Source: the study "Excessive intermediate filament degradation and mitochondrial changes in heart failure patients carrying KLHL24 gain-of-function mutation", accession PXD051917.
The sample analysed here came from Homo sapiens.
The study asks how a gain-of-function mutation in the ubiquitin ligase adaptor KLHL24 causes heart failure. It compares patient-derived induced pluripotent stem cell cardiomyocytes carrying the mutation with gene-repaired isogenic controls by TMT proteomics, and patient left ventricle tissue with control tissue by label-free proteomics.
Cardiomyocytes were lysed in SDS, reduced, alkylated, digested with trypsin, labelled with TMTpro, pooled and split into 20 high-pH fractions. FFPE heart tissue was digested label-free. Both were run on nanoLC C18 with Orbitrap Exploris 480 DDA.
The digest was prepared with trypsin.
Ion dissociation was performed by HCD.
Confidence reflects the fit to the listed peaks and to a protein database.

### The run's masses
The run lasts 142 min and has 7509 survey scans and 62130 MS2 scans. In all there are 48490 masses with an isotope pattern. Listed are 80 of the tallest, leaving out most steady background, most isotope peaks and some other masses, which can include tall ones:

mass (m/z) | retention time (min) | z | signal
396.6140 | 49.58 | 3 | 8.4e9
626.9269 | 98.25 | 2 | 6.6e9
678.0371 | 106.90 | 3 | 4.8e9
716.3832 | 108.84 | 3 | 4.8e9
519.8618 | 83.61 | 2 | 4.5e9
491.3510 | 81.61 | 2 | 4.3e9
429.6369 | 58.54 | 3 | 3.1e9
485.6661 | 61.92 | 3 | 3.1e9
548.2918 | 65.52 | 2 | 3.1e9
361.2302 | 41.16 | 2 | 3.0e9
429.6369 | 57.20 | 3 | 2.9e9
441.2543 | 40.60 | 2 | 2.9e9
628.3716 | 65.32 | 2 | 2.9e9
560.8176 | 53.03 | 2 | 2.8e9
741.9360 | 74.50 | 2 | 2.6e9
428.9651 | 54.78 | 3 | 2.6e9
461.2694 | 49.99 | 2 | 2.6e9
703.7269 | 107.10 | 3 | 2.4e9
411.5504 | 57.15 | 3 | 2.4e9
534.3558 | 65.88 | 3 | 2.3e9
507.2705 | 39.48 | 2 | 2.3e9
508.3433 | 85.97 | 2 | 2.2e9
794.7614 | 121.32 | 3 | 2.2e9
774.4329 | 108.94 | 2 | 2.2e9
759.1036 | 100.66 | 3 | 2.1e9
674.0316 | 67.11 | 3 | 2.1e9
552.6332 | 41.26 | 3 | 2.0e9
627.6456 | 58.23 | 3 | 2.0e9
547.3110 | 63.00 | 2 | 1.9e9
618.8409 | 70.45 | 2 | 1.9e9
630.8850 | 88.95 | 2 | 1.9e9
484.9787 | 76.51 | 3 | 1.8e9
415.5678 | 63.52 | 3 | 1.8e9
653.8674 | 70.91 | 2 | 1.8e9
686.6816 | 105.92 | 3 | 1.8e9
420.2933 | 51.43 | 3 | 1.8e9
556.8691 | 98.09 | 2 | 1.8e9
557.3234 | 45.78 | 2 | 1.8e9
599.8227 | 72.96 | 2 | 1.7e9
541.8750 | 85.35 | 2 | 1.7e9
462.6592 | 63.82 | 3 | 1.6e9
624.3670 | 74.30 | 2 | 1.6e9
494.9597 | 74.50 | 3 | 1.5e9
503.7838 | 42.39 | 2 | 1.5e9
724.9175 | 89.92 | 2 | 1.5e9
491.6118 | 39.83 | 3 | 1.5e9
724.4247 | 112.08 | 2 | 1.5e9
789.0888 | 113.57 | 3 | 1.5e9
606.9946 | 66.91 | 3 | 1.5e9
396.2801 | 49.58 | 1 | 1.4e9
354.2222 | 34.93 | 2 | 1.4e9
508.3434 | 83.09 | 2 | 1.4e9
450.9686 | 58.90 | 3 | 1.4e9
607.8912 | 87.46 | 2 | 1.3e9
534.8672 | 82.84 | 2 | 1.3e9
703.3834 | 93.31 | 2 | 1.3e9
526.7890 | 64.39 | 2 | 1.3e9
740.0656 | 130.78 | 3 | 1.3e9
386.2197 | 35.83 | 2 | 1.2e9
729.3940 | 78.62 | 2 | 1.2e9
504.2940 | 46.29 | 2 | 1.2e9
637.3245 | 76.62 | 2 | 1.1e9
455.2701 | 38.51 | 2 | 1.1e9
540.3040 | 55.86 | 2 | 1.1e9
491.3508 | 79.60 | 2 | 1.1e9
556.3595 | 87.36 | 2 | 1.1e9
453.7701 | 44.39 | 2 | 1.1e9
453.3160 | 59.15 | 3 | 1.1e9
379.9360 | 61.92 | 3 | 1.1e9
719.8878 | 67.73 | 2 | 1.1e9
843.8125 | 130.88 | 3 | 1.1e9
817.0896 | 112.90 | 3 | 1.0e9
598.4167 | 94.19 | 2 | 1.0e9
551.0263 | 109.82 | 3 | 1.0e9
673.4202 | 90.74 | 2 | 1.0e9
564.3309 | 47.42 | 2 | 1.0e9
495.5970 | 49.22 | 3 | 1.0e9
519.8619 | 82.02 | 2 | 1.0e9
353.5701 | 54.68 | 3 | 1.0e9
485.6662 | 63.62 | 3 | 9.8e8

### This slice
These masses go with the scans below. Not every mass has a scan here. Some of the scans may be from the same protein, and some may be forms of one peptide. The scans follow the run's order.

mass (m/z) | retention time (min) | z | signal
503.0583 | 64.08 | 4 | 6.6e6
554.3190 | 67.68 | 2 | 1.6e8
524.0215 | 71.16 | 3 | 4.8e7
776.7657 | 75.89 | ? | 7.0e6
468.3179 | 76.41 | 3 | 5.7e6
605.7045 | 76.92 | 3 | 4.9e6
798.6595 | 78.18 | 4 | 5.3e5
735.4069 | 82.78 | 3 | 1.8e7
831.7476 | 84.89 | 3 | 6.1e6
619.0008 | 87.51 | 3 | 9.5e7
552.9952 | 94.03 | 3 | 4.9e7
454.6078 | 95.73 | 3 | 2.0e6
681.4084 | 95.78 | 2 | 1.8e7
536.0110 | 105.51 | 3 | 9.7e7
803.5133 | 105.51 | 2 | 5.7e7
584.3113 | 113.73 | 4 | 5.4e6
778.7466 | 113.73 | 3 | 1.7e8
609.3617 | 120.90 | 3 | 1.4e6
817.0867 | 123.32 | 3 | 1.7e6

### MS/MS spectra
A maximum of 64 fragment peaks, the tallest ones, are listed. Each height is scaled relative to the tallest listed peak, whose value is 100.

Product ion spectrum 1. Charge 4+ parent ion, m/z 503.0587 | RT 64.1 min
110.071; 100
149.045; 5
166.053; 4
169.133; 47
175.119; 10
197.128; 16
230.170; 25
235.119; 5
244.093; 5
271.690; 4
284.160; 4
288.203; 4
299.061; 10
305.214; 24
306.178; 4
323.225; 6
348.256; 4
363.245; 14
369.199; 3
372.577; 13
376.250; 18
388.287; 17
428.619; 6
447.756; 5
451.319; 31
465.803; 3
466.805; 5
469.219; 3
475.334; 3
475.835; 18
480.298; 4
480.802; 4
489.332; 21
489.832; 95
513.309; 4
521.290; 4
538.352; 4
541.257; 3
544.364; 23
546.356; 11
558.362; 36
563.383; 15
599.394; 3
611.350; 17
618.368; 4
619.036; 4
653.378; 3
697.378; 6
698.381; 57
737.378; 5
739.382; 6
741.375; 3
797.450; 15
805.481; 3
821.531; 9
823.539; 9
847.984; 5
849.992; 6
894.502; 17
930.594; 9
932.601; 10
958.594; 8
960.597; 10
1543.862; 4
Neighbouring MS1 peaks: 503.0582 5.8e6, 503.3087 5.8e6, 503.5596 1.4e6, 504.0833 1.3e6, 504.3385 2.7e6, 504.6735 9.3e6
Shortlist:
#1 (tmtpro)-ALGK(tmtpro)HPVSC(cam)K(tmtpro), near certain, 99%
Peak assignments: 110.071 (immonium H) | 169.133 (int PV-CO) | 197.128 (int PV) | 235.119 (int HP) | 284.160 (int PVS) | 305.214 (intact tag) | 306.178 (y2++) | 348.256 (a1) | 372.577 (b5+++) | 376.250 (b1) | 447.756 (y5++) | 451.319 (y1) | 489.332 (b2) | 489.832 (b4++) | 546.356 (b3) | 558.362 (b5++) | 611.350 (y2) | 698.381 (y3) | 797.450 (y4) | 894.502 (y5)

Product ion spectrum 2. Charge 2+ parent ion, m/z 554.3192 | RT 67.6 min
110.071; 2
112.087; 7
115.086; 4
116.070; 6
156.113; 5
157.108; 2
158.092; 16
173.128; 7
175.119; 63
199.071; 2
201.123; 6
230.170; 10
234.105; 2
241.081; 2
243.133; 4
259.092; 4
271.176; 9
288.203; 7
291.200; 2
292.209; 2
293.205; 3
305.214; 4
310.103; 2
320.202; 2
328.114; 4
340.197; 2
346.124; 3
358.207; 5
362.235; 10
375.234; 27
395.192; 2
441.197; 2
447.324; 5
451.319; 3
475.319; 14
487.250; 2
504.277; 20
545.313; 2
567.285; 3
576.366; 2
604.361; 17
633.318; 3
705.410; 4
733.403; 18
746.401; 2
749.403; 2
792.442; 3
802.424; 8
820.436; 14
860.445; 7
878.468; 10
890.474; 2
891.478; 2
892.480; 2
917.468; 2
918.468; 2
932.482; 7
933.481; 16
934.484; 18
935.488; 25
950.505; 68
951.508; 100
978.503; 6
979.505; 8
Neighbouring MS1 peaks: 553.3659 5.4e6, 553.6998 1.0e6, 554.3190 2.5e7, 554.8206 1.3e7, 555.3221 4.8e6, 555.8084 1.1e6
Shortlist:
#1 (tmtpro)-GIEESLR, near certain, 99%
Peak assignments: 112.087 (immonium R-NH3) | 157.108 (y1-H2O) | 158.092 (y1-NH3) | 175.119 (y1) | 271.176 (y2-NH3) | 288.203 (y2) | 305.214 (intact tag) | 328.114 (int EES-H2O) | 346.124 (int EES) | 358.207 (y3-NH3) | 362.235 (b1) | 375.234 (y3) | 447.324 (a2) | 475.319 (b2) | 487.250 (y4-NH3) | 504.277 (y4) | 545.313 (prec-H2O++) | 576.366 (a3) | 604.361 (b3) | 633.318 (y5) | 705.410 (a4) | 733.403 (b4) | 746.401 (y6) | 792.442 (a5) | 802.424 (b5-H2O) | 820.436 (b5)

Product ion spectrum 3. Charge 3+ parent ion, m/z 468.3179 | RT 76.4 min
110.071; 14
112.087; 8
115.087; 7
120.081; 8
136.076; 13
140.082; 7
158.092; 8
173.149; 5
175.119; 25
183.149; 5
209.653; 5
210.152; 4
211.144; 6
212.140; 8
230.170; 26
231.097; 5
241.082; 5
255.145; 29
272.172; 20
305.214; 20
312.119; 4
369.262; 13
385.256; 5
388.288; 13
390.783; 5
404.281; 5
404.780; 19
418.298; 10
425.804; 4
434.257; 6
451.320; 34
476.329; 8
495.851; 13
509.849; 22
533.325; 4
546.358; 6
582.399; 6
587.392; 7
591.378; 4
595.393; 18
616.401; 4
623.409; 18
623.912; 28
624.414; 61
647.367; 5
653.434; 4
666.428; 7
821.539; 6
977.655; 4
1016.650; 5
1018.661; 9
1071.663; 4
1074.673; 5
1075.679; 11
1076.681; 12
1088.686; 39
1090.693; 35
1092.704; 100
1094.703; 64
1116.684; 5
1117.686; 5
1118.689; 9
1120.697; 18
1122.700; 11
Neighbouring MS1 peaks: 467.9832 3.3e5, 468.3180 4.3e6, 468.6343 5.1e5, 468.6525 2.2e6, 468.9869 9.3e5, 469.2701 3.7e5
Shortlist:
#1 (tmtpro)-K(tmtpro)APLLPR, near certain, 99%
Peak assignments: 112.087 (immonium R-NH3) | 158.092 (y1-NH3) | 175.119 (y1) | 255.145 (y2-NH3) | 272.172 (y2) | 305.214 (intact tag) | 369.262 (b1++) | 385.256 (y3) | 404.780 (b2++) | 509.849 (b4++) | 595.393 (y5) | 666.428 (y6)

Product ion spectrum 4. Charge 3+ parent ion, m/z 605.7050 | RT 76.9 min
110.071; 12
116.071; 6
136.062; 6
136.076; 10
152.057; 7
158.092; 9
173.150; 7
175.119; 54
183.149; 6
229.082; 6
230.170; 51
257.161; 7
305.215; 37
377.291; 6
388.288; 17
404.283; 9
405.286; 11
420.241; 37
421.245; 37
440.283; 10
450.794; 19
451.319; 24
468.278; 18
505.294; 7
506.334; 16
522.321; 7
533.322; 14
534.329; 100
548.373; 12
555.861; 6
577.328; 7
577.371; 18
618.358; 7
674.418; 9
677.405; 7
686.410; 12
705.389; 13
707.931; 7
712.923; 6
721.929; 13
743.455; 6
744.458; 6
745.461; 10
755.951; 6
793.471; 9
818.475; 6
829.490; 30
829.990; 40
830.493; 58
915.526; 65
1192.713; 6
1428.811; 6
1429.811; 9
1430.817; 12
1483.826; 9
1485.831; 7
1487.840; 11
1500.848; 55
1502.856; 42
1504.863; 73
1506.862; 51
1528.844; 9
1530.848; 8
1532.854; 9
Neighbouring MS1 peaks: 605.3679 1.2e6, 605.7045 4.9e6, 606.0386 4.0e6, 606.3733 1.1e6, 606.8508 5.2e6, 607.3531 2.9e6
Shortlist:
#1 (tmtpro)-YK(tmtpro)PLSSSAVVR, near certain, 99%
Peak assignments: 136.076 (immonium Y) | 158.092 (y1-NH3) | 175.119 (y1) | 257.161 (y2-NH3) | 305.215 (intact tag) | 440.283 (a1) | 450.794 (b2++) | 468.278 (b1) | 555.861 (b4++) | 618.358 (y6) | 674.418 (y10++) | 677.405 (b7-H2O++) | 686.410 (b7++) | 705.389 (y7) | 712.923 (b8-H2O++) | 721.929 (b8++) | 818.475 (y8) | 915.526 (y9)

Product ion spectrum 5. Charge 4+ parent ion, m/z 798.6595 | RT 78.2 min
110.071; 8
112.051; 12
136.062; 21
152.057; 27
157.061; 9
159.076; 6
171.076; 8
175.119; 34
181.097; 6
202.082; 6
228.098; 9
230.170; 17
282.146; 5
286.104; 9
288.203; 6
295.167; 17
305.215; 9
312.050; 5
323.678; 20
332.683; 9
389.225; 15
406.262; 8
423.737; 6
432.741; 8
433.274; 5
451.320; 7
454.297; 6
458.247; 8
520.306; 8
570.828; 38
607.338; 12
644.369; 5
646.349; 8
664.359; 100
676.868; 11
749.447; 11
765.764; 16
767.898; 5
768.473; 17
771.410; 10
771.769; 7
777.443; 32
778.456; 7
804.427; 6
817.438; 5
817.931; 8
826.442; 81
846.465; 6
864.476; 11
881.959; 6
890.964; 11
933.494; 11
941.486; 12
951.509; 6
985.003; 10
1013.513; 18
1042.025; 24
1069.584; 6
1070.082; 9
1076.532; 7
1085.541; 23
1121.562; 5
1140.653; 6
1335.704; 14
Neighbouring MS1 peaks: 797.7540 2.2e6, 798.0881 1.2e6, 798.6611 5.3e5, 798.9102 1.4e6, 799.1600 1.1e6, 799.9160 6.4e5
Shortlist:
#1 (tmtpro)-TNSGISSASGGSTEPTTPDSERPAQALLR, near certain, 99%
Peak assignments: 159.076 (int SA) | 175.119 (y1) | 202.082 (int NS) | 288.203 (y2) | 305.215 (intact tag) | 406.262 (b1) | 520.306 (b2) | 570.828 (y10++) | 607.338 (b3) | 646.349 (b4-H2O) | 664.359 (b4) | 676.868 (y12++) | 749.447 (a5) | 768.473 (y7) | 777.443 (b5) | 817.438 (y15-H2O++) | 817.931 (y15-NH3++) | 826.442 (y15++) | 846.465 (b6-H2O) | 864.476 (b6) | 881.959 (y16-H2O++) | 890.964 (y16++) | 933.494 (b7-H2O) | 941.486 (y17++) | 951.509 (b7) | 985.003 (y18++) | 1013.513 (y19++) | 1042.025 (y20++) | 1076.532 (y21-H2O++) | 1085.541 (y21++) | 1140.653 (y10) | 1335.704 (y12-NH3)

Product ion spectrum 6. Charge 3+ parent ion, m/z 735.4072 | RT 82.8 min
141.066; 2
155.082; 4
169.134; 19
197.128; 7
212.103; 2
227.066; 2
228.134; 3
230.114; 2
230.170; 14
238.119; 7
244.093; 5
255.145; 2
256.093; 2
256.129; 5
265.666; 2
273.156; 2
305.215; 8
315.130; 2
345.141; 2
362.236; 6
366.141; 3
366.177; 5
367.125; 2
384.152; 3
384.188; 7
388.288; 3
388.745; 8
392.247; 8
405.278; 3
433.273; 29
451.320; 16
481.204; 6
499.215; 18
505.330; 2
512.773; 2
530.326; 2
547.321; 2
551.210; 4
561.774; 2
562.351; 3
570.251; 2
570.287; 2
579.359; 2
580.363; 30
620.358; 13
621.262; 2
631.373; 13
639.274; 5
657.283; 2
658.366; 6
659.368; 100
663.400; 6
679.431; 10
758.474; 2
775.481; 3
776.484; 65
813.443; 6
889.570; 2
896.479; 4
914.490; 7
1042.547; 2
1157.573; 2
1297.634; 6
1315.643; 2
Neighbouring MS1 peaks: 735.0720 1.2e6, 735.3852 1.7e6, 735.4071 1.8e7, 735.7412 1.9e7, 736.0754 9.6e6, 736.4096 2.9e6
Shortlist:
#1 (tmtpro)-GAPEPGTQDASIPVEK(tmtpro), near certain, 99%
Peak assignments: 155.082 (int PG) | 169.134 (int PV-CO) | 197.128 (int PV) | 212.103 (int TQ-H2O) | 230.114 (int TQ) | 238.119 (int PGT-H2O) | 244.093 (int QD) | 256.129 (int PGT) | 305.215 (intact tag) | 315.130 (int QDA) | 345.141 (int TQD) | 362.236 (b1) | 384.188 (int PGTQ) | 388.745 (y4++) | 405.278 (a2) | 433.273 (b2) | 451.320 (y1) | 499.215 (int PGTQD) | 530.326 (b3) | 562.351 (y2-H2O) | 570.251 (int PGTQDA) | 580.363 (y2) | 631.373 (a4) | 659.368 (b4) | 679.431 (y3) | 758.474 (y4-H2O) | 776.484 (y4) | 813.443 (b6) | 889.570 (y5) | 896.479 (b7-H2O) | 914.490 (b7) | 1042.547 (b8) | 1157.573 (b9) | 1297.634 (b11-H2O) | 1315.643 (b11)

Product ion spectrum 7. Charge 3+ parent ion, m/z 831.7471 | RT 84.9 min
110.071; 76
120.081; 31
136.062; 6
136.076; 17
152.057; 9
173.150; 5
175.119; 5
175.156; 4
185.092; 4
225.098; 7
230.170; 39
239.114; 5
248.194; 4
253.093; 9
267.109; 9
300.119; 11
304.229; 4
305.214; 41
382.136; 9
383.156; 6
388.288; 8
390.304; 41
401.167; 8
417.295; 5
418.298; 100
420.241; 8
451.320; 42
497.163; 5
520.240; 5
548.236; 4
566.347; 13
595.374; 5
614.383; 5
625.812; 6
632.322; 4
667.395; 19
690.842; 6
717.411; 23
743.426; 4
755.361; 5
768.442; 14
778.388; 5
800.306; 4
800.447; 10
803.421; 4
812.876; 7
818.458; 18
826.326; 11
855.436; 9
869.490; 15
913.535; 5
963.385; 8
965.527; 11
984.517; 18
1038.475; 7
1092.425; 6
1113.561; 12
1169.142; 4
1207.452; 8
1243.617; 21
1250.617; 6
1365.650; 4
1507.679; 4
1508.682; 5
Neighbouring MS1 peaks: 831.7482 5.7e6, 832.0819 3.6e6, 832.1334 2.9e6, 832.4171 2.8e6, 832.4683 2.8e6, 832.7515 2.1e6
Shortlist:
#1 (tmtpro)-IPSDTFYDHEDTTTDK(tmtpro), near certain, 99%
Peak assignments: 110.071 (immonium H) | 120.081 (immonium F) | 136.076 (immonium Y) | 185.092 (int PS) | 225.098 (int DH-CO) | 239.114 (int HE-CO) | 253.093 (int DH) | 267.109 (int HE) | 300.119 (int PSD) | 305.214 (intact tag) | 382.136 (int DHE) | 390.304 (a1) | 401.167 (int PSDT) | 418.298 (b1) | 451.320 (y1) | 497.163 (int DHED) | 548.236 (int PSDTF) | 566.347 (y2) | 625.812 (y8++) | 667.395 (y3) | 690.842 (b9++) | 717.411 (b4) | 755.361 (b10++) | 768.442 (y4) | 800.447 (b5-H2O) | 812.876 (b11++) | 818.458 (b5) | 869.490 (y5) | 965.527 (b6) | 984.517 (y6) | 1038.475 (y15++) | 1113.561 (y7) | 1243.617 (b8) | 1250.617 (y8) | 1365.650 (y9)

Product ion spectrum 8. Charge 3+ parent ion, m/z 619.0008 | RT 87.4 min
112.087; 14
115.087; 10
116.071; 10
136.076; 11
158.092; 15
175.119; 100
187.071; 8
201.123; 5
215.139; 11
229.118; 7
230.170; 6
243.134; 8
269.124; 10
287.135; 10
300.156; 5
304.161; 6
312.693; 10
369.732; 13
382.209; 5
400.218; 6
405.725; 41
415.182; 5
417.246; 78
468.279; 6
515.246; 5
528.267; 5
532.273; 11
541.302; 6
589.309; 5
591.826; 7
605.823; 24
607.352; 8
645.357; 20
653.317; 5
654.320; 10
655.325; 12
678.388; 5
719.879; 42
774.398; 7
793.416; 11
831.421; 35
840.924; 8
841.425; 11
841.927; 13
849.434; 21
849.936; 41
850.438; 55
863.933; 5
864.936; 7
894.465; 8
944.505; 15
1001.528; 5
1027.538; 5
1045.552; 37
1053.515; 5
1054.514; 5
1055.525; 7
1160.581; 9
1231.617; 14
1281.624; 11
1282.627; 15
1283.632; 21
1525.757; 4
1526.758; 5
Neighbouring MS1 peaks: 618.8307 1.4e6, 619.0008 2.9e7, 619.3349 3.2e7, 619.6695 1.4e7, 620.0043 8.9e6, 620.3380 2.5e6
Shortlist:
#1 (tmtpro)-YRADTLGELDLER, near certain, 99%
Peak assignments: 112.087 (immonium R-NH3) | 136.076 (immonium Y) | 158.092 (y1-NH3) | 175.119 (y1) | 187.071 (int AD) | 201.123 (int LD-CO) | 215.139 (int TL) | 229.118 (int LD) | 243.134 (int EL) | 287.135 (y2-NH3) | 300.156 (int LGE) | 304.161 (y2) | 312.693 (b2++) | 400.218 (y3-NH3) | 405.725 (b4++) | 415.182 (int GELD) | 417.246 (y3) | 468.279 (b1) | 515.246 (y4-NH3) | 532.273 (y4) | 541.302 (b7++) | 605.823 (b8++) | 607.352 (b2-NH3) | 645.357 (y5) | 678.388 (b3-NH3) | 719.879 (b10++) | 774.398 (y6) | 793.416 (b4-NH3) | 831.421 (y7) | 894.465 (b5-NH3) | 944.505 (y8) | 1027.538 (y9-H2O) | 1045.552 (y9) | 1160.581 (y10) | 1231.617 (y11)

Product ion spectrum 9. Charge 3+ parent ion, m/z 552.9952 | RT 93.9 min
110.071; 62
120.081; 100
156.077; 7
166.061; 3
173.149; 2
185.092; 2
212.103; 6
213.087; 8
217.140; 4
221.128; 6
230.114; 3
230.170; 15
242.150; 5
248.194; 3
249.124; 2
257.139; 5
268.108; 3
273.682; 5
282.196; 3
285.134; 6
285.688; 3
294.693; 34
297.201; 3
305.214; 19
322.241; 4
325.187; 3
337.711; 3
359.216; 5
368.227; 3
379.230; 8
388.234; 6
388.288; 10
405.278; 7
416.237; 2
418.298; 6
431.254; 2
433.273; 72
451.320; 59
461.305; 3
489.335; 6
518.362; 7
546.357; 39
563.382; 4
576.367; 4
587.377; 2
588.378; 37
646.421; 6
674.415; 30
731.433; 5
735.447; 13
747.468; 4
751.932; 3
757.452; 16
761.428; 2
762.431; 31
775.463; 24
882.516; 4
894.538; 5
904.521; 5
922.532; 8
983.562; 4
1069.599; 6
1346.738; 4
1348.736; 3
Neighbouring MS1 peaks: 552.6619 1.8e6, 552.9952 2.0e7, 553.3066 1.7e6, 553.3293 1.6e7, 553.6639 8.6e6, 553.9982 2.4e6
Shortlist:
#1 (tmtpro)-QLQTFFHK(tmtpro), very likely, 90%
#2 (tmtpro)-QIQTFFHK(tmtpro), long shot, 10%
Peak assignments (top candidate): 110.071 (immonium H) | 120.081 (immonium F) | 212.103 (int QT-H2O) | 221.128 (int TF-CO) | 230.114 (int QT) | 242.150 (int LQ) | 249.124 (int TF) | 257.139 (int FH-CO) | 285.134 (int FH) | 294.693 (y2++) | 305.214 (intact tag) | 368.227 (y3++) | 405.278 (a1) | 433.273 (b1) | 451.320 (y1) | 518.362 (a2) | 546.357 (b2) | 588.378 (y2) | 646.421 (a3) | 674.415 (b3) | 735.447 (y3) | 747.468 (a4) | 757.452 (b4-H2O) | 775.463 (b4) | 882.516 (y4) | 894.538 (a5) | 904.521 (b5-H2O) | 922.532 (b5) | 983.562 (y5) | 1069.599 (b6)

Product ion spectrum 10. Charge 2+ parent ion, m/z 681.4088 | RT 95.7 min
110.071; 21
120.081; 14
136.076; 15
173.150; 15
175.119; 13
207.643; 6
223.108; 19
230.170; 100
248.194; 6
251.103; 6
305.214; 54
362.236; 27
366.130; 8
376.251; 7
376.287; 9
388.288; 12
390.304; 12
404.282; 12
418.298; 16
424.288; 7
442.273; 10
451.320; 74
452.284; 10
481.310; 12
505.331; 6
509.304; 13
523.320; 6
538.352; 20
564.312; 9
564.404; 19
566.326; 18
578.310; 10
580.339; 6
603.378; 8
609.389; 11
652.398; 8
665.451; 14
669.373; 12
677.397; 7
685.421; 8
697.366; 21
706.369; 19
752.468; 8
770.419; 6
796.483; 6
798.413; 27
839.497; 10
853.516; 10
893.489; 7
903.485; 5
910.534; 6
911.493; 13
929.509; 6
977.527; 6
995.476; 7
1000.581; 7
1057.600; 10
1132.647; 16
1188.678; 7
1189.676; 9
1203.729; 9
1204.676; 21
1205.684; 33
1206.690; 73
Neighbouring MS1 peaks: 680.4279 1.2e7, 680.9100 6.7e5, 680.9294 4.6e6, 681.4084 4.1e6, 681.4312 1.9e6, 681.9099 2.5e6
Shortlist:
#1 (tmtpro)-GFGMTLK(tmtpro), near certain, 98%
Peak assignments: 120.081 (immonium F) | 305.214 (intact tag) | 362.236 (b1) | 451.320 (y1) | 481.310 (a2) | 509.304 (b2) | 564.404 (y2) | 566.326 (b3) | 665.451 (y3) | 669.373 (a4) | 697.366 (b4) | 770.419 (a5) | 798.413 (b5) | 853.516 (y5) | 893.489 (b6-H2O) | 911.493 (b6) | 1000.581 (y6)

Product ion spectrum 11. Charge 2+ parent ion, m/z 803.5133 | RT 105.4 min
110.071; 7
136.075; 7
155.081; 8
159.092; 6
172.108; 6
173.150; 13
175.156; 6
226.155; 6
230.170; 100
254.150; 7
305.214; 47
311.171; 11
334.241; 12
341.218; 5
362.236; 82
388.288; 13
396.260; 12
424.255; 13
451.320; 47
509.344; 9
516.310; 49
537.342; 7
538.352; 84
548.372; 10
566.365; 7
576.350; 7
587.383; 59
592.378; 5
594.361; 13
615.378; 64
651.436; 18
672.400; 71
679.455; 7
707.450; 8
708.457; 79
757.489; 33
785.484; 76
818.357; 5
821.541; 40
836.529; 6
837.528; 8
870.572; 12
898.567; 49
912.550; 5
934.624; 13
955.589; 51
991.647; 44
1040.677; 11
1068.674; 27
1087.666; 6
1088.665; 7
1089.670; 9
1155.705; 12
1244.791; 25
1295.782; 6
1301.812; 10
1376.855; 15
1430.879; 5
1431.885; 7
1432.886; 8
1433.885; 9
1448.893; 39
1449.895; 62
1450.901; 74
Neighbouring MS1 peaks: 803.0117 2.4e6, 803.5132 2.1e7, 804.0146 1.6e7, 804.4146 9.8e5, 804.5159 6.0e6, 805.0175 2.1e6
Shortlist:
#1 (tmtpro)-GPGVGLLGISK(tmtpro), near certain, 99%
Peak assignments: 155.081 (int PG) | 254.150 (int PGV) | 305.214 (intact tag) | 311.171 (int PGVG) | 334.241 (a1) | 341.218 (int GLLG) | 362.236 (b1) | 424.255 (int PGVGL) | 451.320 (y1) | 516.310 (b3) | 537.342 (int PGVGLL) | 538.352 (y2) | 587.383 (a4) | 615.378 (b4) | 651.436 (y3) | 672.400 (b5) | 708.457 (y4) | 757.489 (a6) | 785.484 (b6) | 821.541 (y5) | 870.572 (a7) | 898.567 (b7) | 934.624 (y6) | 955.589 (b8) | 991.647 (y7) | 1040.677 (a9) | 1068.674 (b9) | 1155.705 (b10) | 1244.791 (y10)

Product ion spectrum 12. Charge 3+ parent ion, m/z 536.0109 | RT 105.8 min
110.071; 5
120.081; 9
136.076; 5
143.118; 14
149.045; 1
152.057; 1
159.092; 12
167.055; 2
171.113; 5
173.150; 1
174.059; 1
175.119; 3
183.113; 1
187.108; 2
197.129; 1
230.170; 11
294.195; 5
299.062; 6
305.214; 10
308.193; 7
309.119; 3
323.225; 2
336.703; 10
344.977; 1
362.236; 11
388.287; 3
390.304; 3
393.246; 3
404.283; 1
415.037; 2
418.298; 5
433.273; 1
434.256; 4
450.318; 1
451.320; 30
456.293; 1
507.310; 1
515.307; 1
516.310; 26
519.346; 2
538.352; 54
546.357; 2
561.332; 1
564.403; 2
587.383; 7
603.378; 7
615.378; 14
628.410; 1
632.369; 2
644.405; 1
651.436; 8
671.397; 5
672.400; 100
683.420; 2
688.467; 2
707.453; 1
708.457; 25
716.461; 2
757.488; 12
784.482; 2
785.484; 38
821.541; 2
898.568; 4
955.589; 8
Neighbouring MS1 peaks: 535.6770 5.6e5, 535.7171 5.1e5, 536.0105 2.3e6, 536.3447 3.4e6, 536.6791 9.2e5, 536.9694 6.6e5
Same neutral mass as scan 11, at another charge and at about the same time. The peaks in common include scan 11's b6, b7, b8, y1, y2, y3, y4 and y5.
Shortlist:
#1 (tmtpro)-GPGVGLLGISK(tmtpro), near certain, 99%
Peak assignments: 143.118 (int GL-CO) | 171.113 (int GL) | 305.214 (intact tag) | 362.236 (b1) | 451.320 (y1) | 516.310 (b3) | 538.352 (y2) | 587.383 (a4) | 615.378 (b4) | 644.405 (a5) | 651.436 (y3) | 672.400 (b5) | 708.457 (y4) | 757.488 (a6) | 785.484 (b6) | 821.541 (y5) | 898.568 (b7) | 955.589 (b8)

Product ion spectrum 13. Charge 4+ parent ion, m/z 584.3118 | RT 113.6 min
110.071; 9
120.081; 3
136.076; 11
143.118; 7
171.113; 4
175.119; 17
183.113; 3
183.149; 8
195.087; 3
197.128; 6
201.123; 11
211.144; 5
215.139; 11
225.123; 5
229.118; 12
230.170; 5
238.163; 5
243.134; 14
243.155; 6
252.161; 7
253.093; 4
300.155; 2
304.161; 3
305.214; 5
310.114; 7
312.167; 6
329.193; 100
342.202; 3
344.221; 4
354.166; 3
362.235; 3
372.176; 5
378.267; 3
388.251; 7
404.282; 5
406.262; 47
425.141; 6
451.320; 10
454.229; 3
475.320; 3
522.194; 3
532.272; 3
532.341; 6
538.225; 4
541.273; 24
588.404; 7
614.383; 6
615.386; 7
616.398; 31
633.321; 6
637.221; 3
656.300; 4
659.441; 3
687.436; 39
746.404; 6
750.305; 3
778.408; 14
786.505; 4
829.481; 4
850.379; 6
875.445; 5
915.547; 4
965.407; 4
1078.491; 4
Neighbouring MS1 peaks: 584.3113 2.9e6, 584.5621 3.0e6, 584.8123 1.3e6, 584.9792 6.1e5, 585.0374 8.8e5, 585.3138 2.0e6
Shortlist:
#1 (tmtpro)-TPLAVELEVLDGHDPDPGR, near certain, 99%
Peak assignments: 110.071 (immonium H) | 143.118 (int AV-CO) | 171.113 (int AV) | 175.119 (y1) | 183.149 (int PL-CO) | 195.087 (int GH) | 201.123 (int VE-CO) | 211.144 (int PL) | 215.139 (int EL-CO) | 225.123 (int EL-H2O) | 229.118 (int VE) | 243.134 (int EL) | 253.093 (int HD) | 300.155 (int AVE) | 305.214 (intact tag) | 310.114 (int DGH) | 312.167 (y3-NH3) | 329.193 (y3) | 342.202 (int VEL) | 354.166 (int ELE-H2O) | 372.176 (int ELE) | 378.267 (a1) | 406.262 (b1) | 425.141 (int DGHD) | 475.320 (a2) | 541.273 (y5) | 588.404 (a3) | 616.398 (b3) | 656.300 (y6) | 659.441 (a4) | 687.436 (b4) | 786.505 (b5) | 850.379 (y8) | 915.547 (b6) | 965.407 (y9) | 1078.491 (y10)
Probable co-eluting peptide: (tmtpro)-VAGMDVELTVEER, charge 3, m/z 584.64; its peaks: 304.161 (y2) | 532.272 (y4) | 532.341 (b3) | 633.321 (y5) | 746.404 (y6) | 778.408 (b5) | 875.445 (y7)

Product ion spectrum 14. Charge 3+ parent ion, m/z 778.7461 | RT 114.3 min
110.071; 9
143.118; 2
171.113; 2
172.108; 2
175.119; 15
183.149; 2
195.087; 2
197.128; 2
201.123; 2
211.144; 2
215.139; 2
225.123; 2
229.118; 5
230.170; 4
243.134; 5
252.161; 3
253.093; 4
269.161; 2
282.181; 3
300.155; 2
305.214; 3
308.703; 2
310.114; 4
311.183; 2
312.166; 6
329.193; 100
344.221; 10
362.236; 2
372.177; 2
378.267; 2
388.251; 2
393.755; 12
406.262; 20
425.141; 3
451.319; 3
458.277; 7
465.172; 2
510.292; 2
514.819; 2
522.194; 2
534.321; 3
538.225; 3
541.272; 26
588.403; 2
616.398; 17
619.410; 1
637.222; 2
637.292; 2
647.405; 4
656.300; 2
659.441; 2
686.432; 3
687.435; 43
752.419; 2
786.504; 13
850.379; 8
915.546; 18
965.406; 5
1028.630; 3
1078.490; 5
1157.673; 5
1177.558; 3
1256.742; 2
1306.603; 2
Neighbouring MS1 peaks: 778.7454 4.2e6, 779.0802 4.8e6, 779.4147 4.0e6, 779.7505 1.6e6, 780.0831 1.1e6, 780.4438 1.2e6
The same neutral mass as scan 13, in a different charge state. The peaks in common include scan 13's b6, y1, y3, y5, y6, y8, y9 and y10.
Shortlist:
#1 (tmtpro)-TPLAVELEVLDGHDPDPGR, near certain, 99%
Peak assignments: 110.071 (immonium H) | 143.118 (int AV-CO) | 171.113 (int AV) | 175.119 (y1) | 183.149 (int PL-CO) | 195.087 (int GH) | 201.123 (int VE-CO) | 211.144 (int PL) | 215.139 (int EL-CO) | 225.123 (int EL-H2O) | 229.118 (int VE) | 243.134 (int EL) | 253.093 (int HD) | 282.181 (int PLA) | 300.155 (int AVE) | 305.214 (intact tag) | 310.114 (int DGH) | 311.183 (y3-H2O) | 312.166 (y3-NH3) | 329.193 (y3) | 372.177 (int ELE) | 378.267 (a1) | 406.262 (b1) | 425.141 (int DGHD) | 465.172 (int HDPD) | 510.292 (int PLAVE) | 541.272 (y5) | 588.403 (a3) | 616.398 (b3) | 656.300 (y6) | 659.441 (a4) | 687.435 (b4) | 786.504 (b5) | 850.379 (y8) | 915.546 (b6) | 965.406 (y9) | 1028.630 (b7) | 1078.490 (y10) | 1157.673 (b8) | 1177.558 (y11) | 1256.742 (b9) | 1306.603 (y12)

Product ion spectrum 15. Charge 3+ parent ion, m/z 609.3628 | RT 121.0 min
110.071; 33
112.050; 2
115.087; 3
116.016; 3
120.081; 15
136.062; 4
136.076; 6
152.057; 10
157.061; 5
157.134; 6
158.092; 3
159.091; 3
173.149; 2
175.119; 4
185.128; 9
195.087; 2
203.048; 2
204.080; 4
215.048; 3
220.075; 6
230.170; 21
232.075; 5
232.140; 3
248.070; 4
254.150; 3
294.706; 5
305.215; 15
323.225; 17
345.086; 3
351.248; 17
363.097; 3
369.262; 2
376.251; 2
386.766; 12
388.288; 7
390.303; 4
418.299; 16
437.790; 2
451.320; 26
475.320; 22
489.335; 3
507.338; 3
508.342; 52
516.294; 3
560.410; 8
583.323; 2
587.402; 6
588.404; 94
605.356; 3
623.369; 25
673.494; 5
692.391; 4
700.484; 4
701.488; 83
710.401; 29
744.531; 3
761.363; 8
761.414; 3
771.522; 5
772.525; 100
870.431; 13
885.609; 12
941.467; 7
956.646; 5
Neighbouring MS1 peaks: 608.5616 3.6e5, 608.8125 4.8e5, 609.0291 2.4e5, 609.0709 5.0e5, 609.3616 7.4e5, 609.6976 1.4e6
Shortlist:
#1 (tmtpro)-LGLLALAC(cam)SDGK(tmtpro), near certain, 99%
Peak assignments: 157.134 (int LA-CO) | 185.128 (int LA) | 204.080 (int AC(cam)-CO) | 220.075 (int C(cam)S-CO) | 232.075 (int AC(cam)) | 248.070 (int C(cam)S) | 305.215 (intact tag) | 345.086 (int C(cam)SD-H2O) | 363.097 (int C(cam)SD) | 390.303 (a1) | 418.299 (b1) | 451.320 (y1) | 475.320 (b2) | 508.342 (y2) | 560.410 (a3) | 588.404 (b3) | 605.356 (y3-H2O) | 623.369 (y3) | 673.494 (a4) | 692.391 (y4-H2O) | 701.488 (b4) | 710.401 (y4) | 744.531 (a5) | 772.525 (b5) | 870.431 (y5) | 885.609 (b6) | 941.467 (y6) | 956.646 (b7)

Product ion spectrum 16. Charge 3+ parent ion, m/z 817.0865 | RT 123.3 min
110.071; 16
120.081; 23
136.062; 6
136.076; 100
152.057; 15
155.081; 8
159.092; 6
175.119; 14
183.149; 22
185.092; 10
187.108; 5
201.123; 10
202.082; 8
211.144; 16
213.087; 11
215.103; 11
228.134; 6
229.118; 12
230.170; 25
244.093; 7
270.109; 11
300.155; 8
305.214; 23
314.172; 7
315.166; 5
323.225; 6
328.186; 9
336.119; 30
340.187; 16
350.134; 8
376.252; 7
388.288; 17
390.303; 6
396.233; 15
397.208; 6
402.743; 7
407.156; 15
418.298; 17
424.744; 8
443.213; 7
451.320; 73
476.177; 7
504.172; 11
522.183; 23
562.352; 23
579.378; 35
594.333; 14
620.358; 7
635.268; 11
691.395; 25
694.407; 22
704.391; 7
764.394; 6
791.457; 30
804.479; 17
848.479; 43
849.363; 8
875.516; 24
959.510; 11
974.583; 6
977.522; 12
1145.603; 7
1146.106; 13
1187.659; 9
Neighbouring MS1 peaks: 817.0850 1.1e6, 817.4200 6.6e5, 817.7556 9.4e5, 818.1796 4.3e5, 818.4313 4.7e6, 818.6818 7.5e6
Shortlist:
#1 DGYADIVDVLNSPLEGPDQK(tmtpro), near certain, 99%
Peak assignments: 136.076 (immonium Y) | 155.081 (int GP) | 183.149 (int PL-CO) | 185.092 (int SP) | 187.108 (int VD-CO) | 201.123 (int DI-CO) | 202.082 (int NS) | 211.144 (int PL) | 213.087 (int PD) | 215.103 (int VD) | 228.134 (int LN) | 229.118 (int DI) | 244.093 (int DQ) | 270.109 (int GPD) | 300.155 (int ADI) | 305.214 (intact tag) | 314.172 (int VDV) | 315.166 (int LNS) | 328.186 (int DIV) | 336.119 (b3) | 340.187 (int PLE) | 350.134 (int YAD) | 396.233 (y4++) | 397.208 (int PLEG) | 407.156 (b4) | 424.744 (y5++) | 443.213 (int DIVD) | 451.320 (y1) | 504.172 (b5-H2O) | 522.183 (b5) | 562.352 (y2-NH3) | 579.378 (y2) | 594.333 (y8++) | 635.268 (b6) | 694.407 (y3) | 791.457 (y4) | 848.479 (y5) | 849.363 (b8) | 959.510 (y6-H2O) | 977.522 (y6) | 1187.659 (y8)

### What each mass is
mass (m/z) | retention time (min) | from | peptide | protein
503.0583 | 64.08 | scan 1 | (tmtpro)-ALGK(tmtpro)HPVSC(cam)K(tmtpro) | HADH
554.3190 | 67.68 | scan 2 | (tmtpro)-GIEESLR | HADH
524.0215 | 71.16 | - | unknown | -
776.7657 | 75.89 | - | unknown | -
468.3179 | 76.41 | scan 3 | (tmtpro)-K(tmtpro)APLLPR | GTF3C2
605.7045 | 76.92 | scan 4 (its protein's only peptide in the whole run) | (tmtpro)-YK(tmtpro)PLSSSAVVR | LRATD2 (rests on one peptide)
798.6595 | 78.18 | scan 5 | (tmtpro)-TNSGISSASGGSTEPTTPDSERPAQALLR | RALGAPB
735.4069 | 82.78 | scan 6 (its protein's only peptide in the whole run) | (tmtpro)-GAPEPGTQDASIPVEK(tmtpro) | SIRT5 (or a close relative) (rests on one peptide)
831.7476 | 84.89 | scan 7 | (tmtpro)-IPSDTFYDHEDTTTDK(tmtpro) | DAG1
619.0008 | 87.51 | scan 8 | (tmtpro)-YRADTLGELDLER | ACOT1 (or a close relative)
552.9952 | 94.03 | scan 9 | (tmtpro)-QLQTFFHK(tmtpro) | ACOT1 (or a close relative)
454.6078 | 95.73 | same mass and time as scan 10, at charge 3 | (tmtpro)-GFGMTLK(tmtpro) | CMTR1
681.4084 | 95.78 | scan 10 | (tmtpro)-GFGMTLK(tmtpro) | CMTR1
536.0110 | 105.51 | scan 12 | (tmtpro)-GPGVGLLGISK(tmtpro) | ACOT1 (or a close relative)
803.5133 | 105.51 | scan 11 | (tmtpro)-GPGVGLLGISK(tmtpro) | ACOT1 (or a close relative)
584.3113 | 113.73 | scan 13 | (tmtpro)-TPLAVELEVLDGHDPDPGR | ACOT1 (or a close relative)
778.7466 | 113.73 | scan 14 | (tmtpro)-TPLAVELEVLDGHDPDPGR | ACOT1 (or a close relative)
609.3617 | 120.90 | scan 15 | (tmtpro)-LGLLALAC(cam)SDGK(tmtpro) | GTF3C2
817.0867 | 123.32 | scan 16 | DGYADIVDVLNSPLEGPDQK(tmtpro) | ACOT1 (or a close relative)

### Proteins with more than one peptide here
- Scans 1 and 2: 2 peptides of Hydroxyacyl-coenzyme A dehydrogenase, mitochondrial (HADH, Q16836). These scans cover residues 69-75 and 203-212 of its 314 residues.
- Scans 3 and 15: 2 peptides of General transcription factor 3C polypeptide 2 (GTF3C2, Q8WUA4). These scans cover residues 489-507 of its 911 residues.
- Scans 8, 9, 11, 12, 13, 14 and 16: 5 peptides of Acyl-coenzyme A thioesterase 1 (ACOT1, Q86TX2). These scans cover residues 52-64, 100-118, 223-233, 287-306 and 401-408 of its 421 residues. Each could also come from a close relative.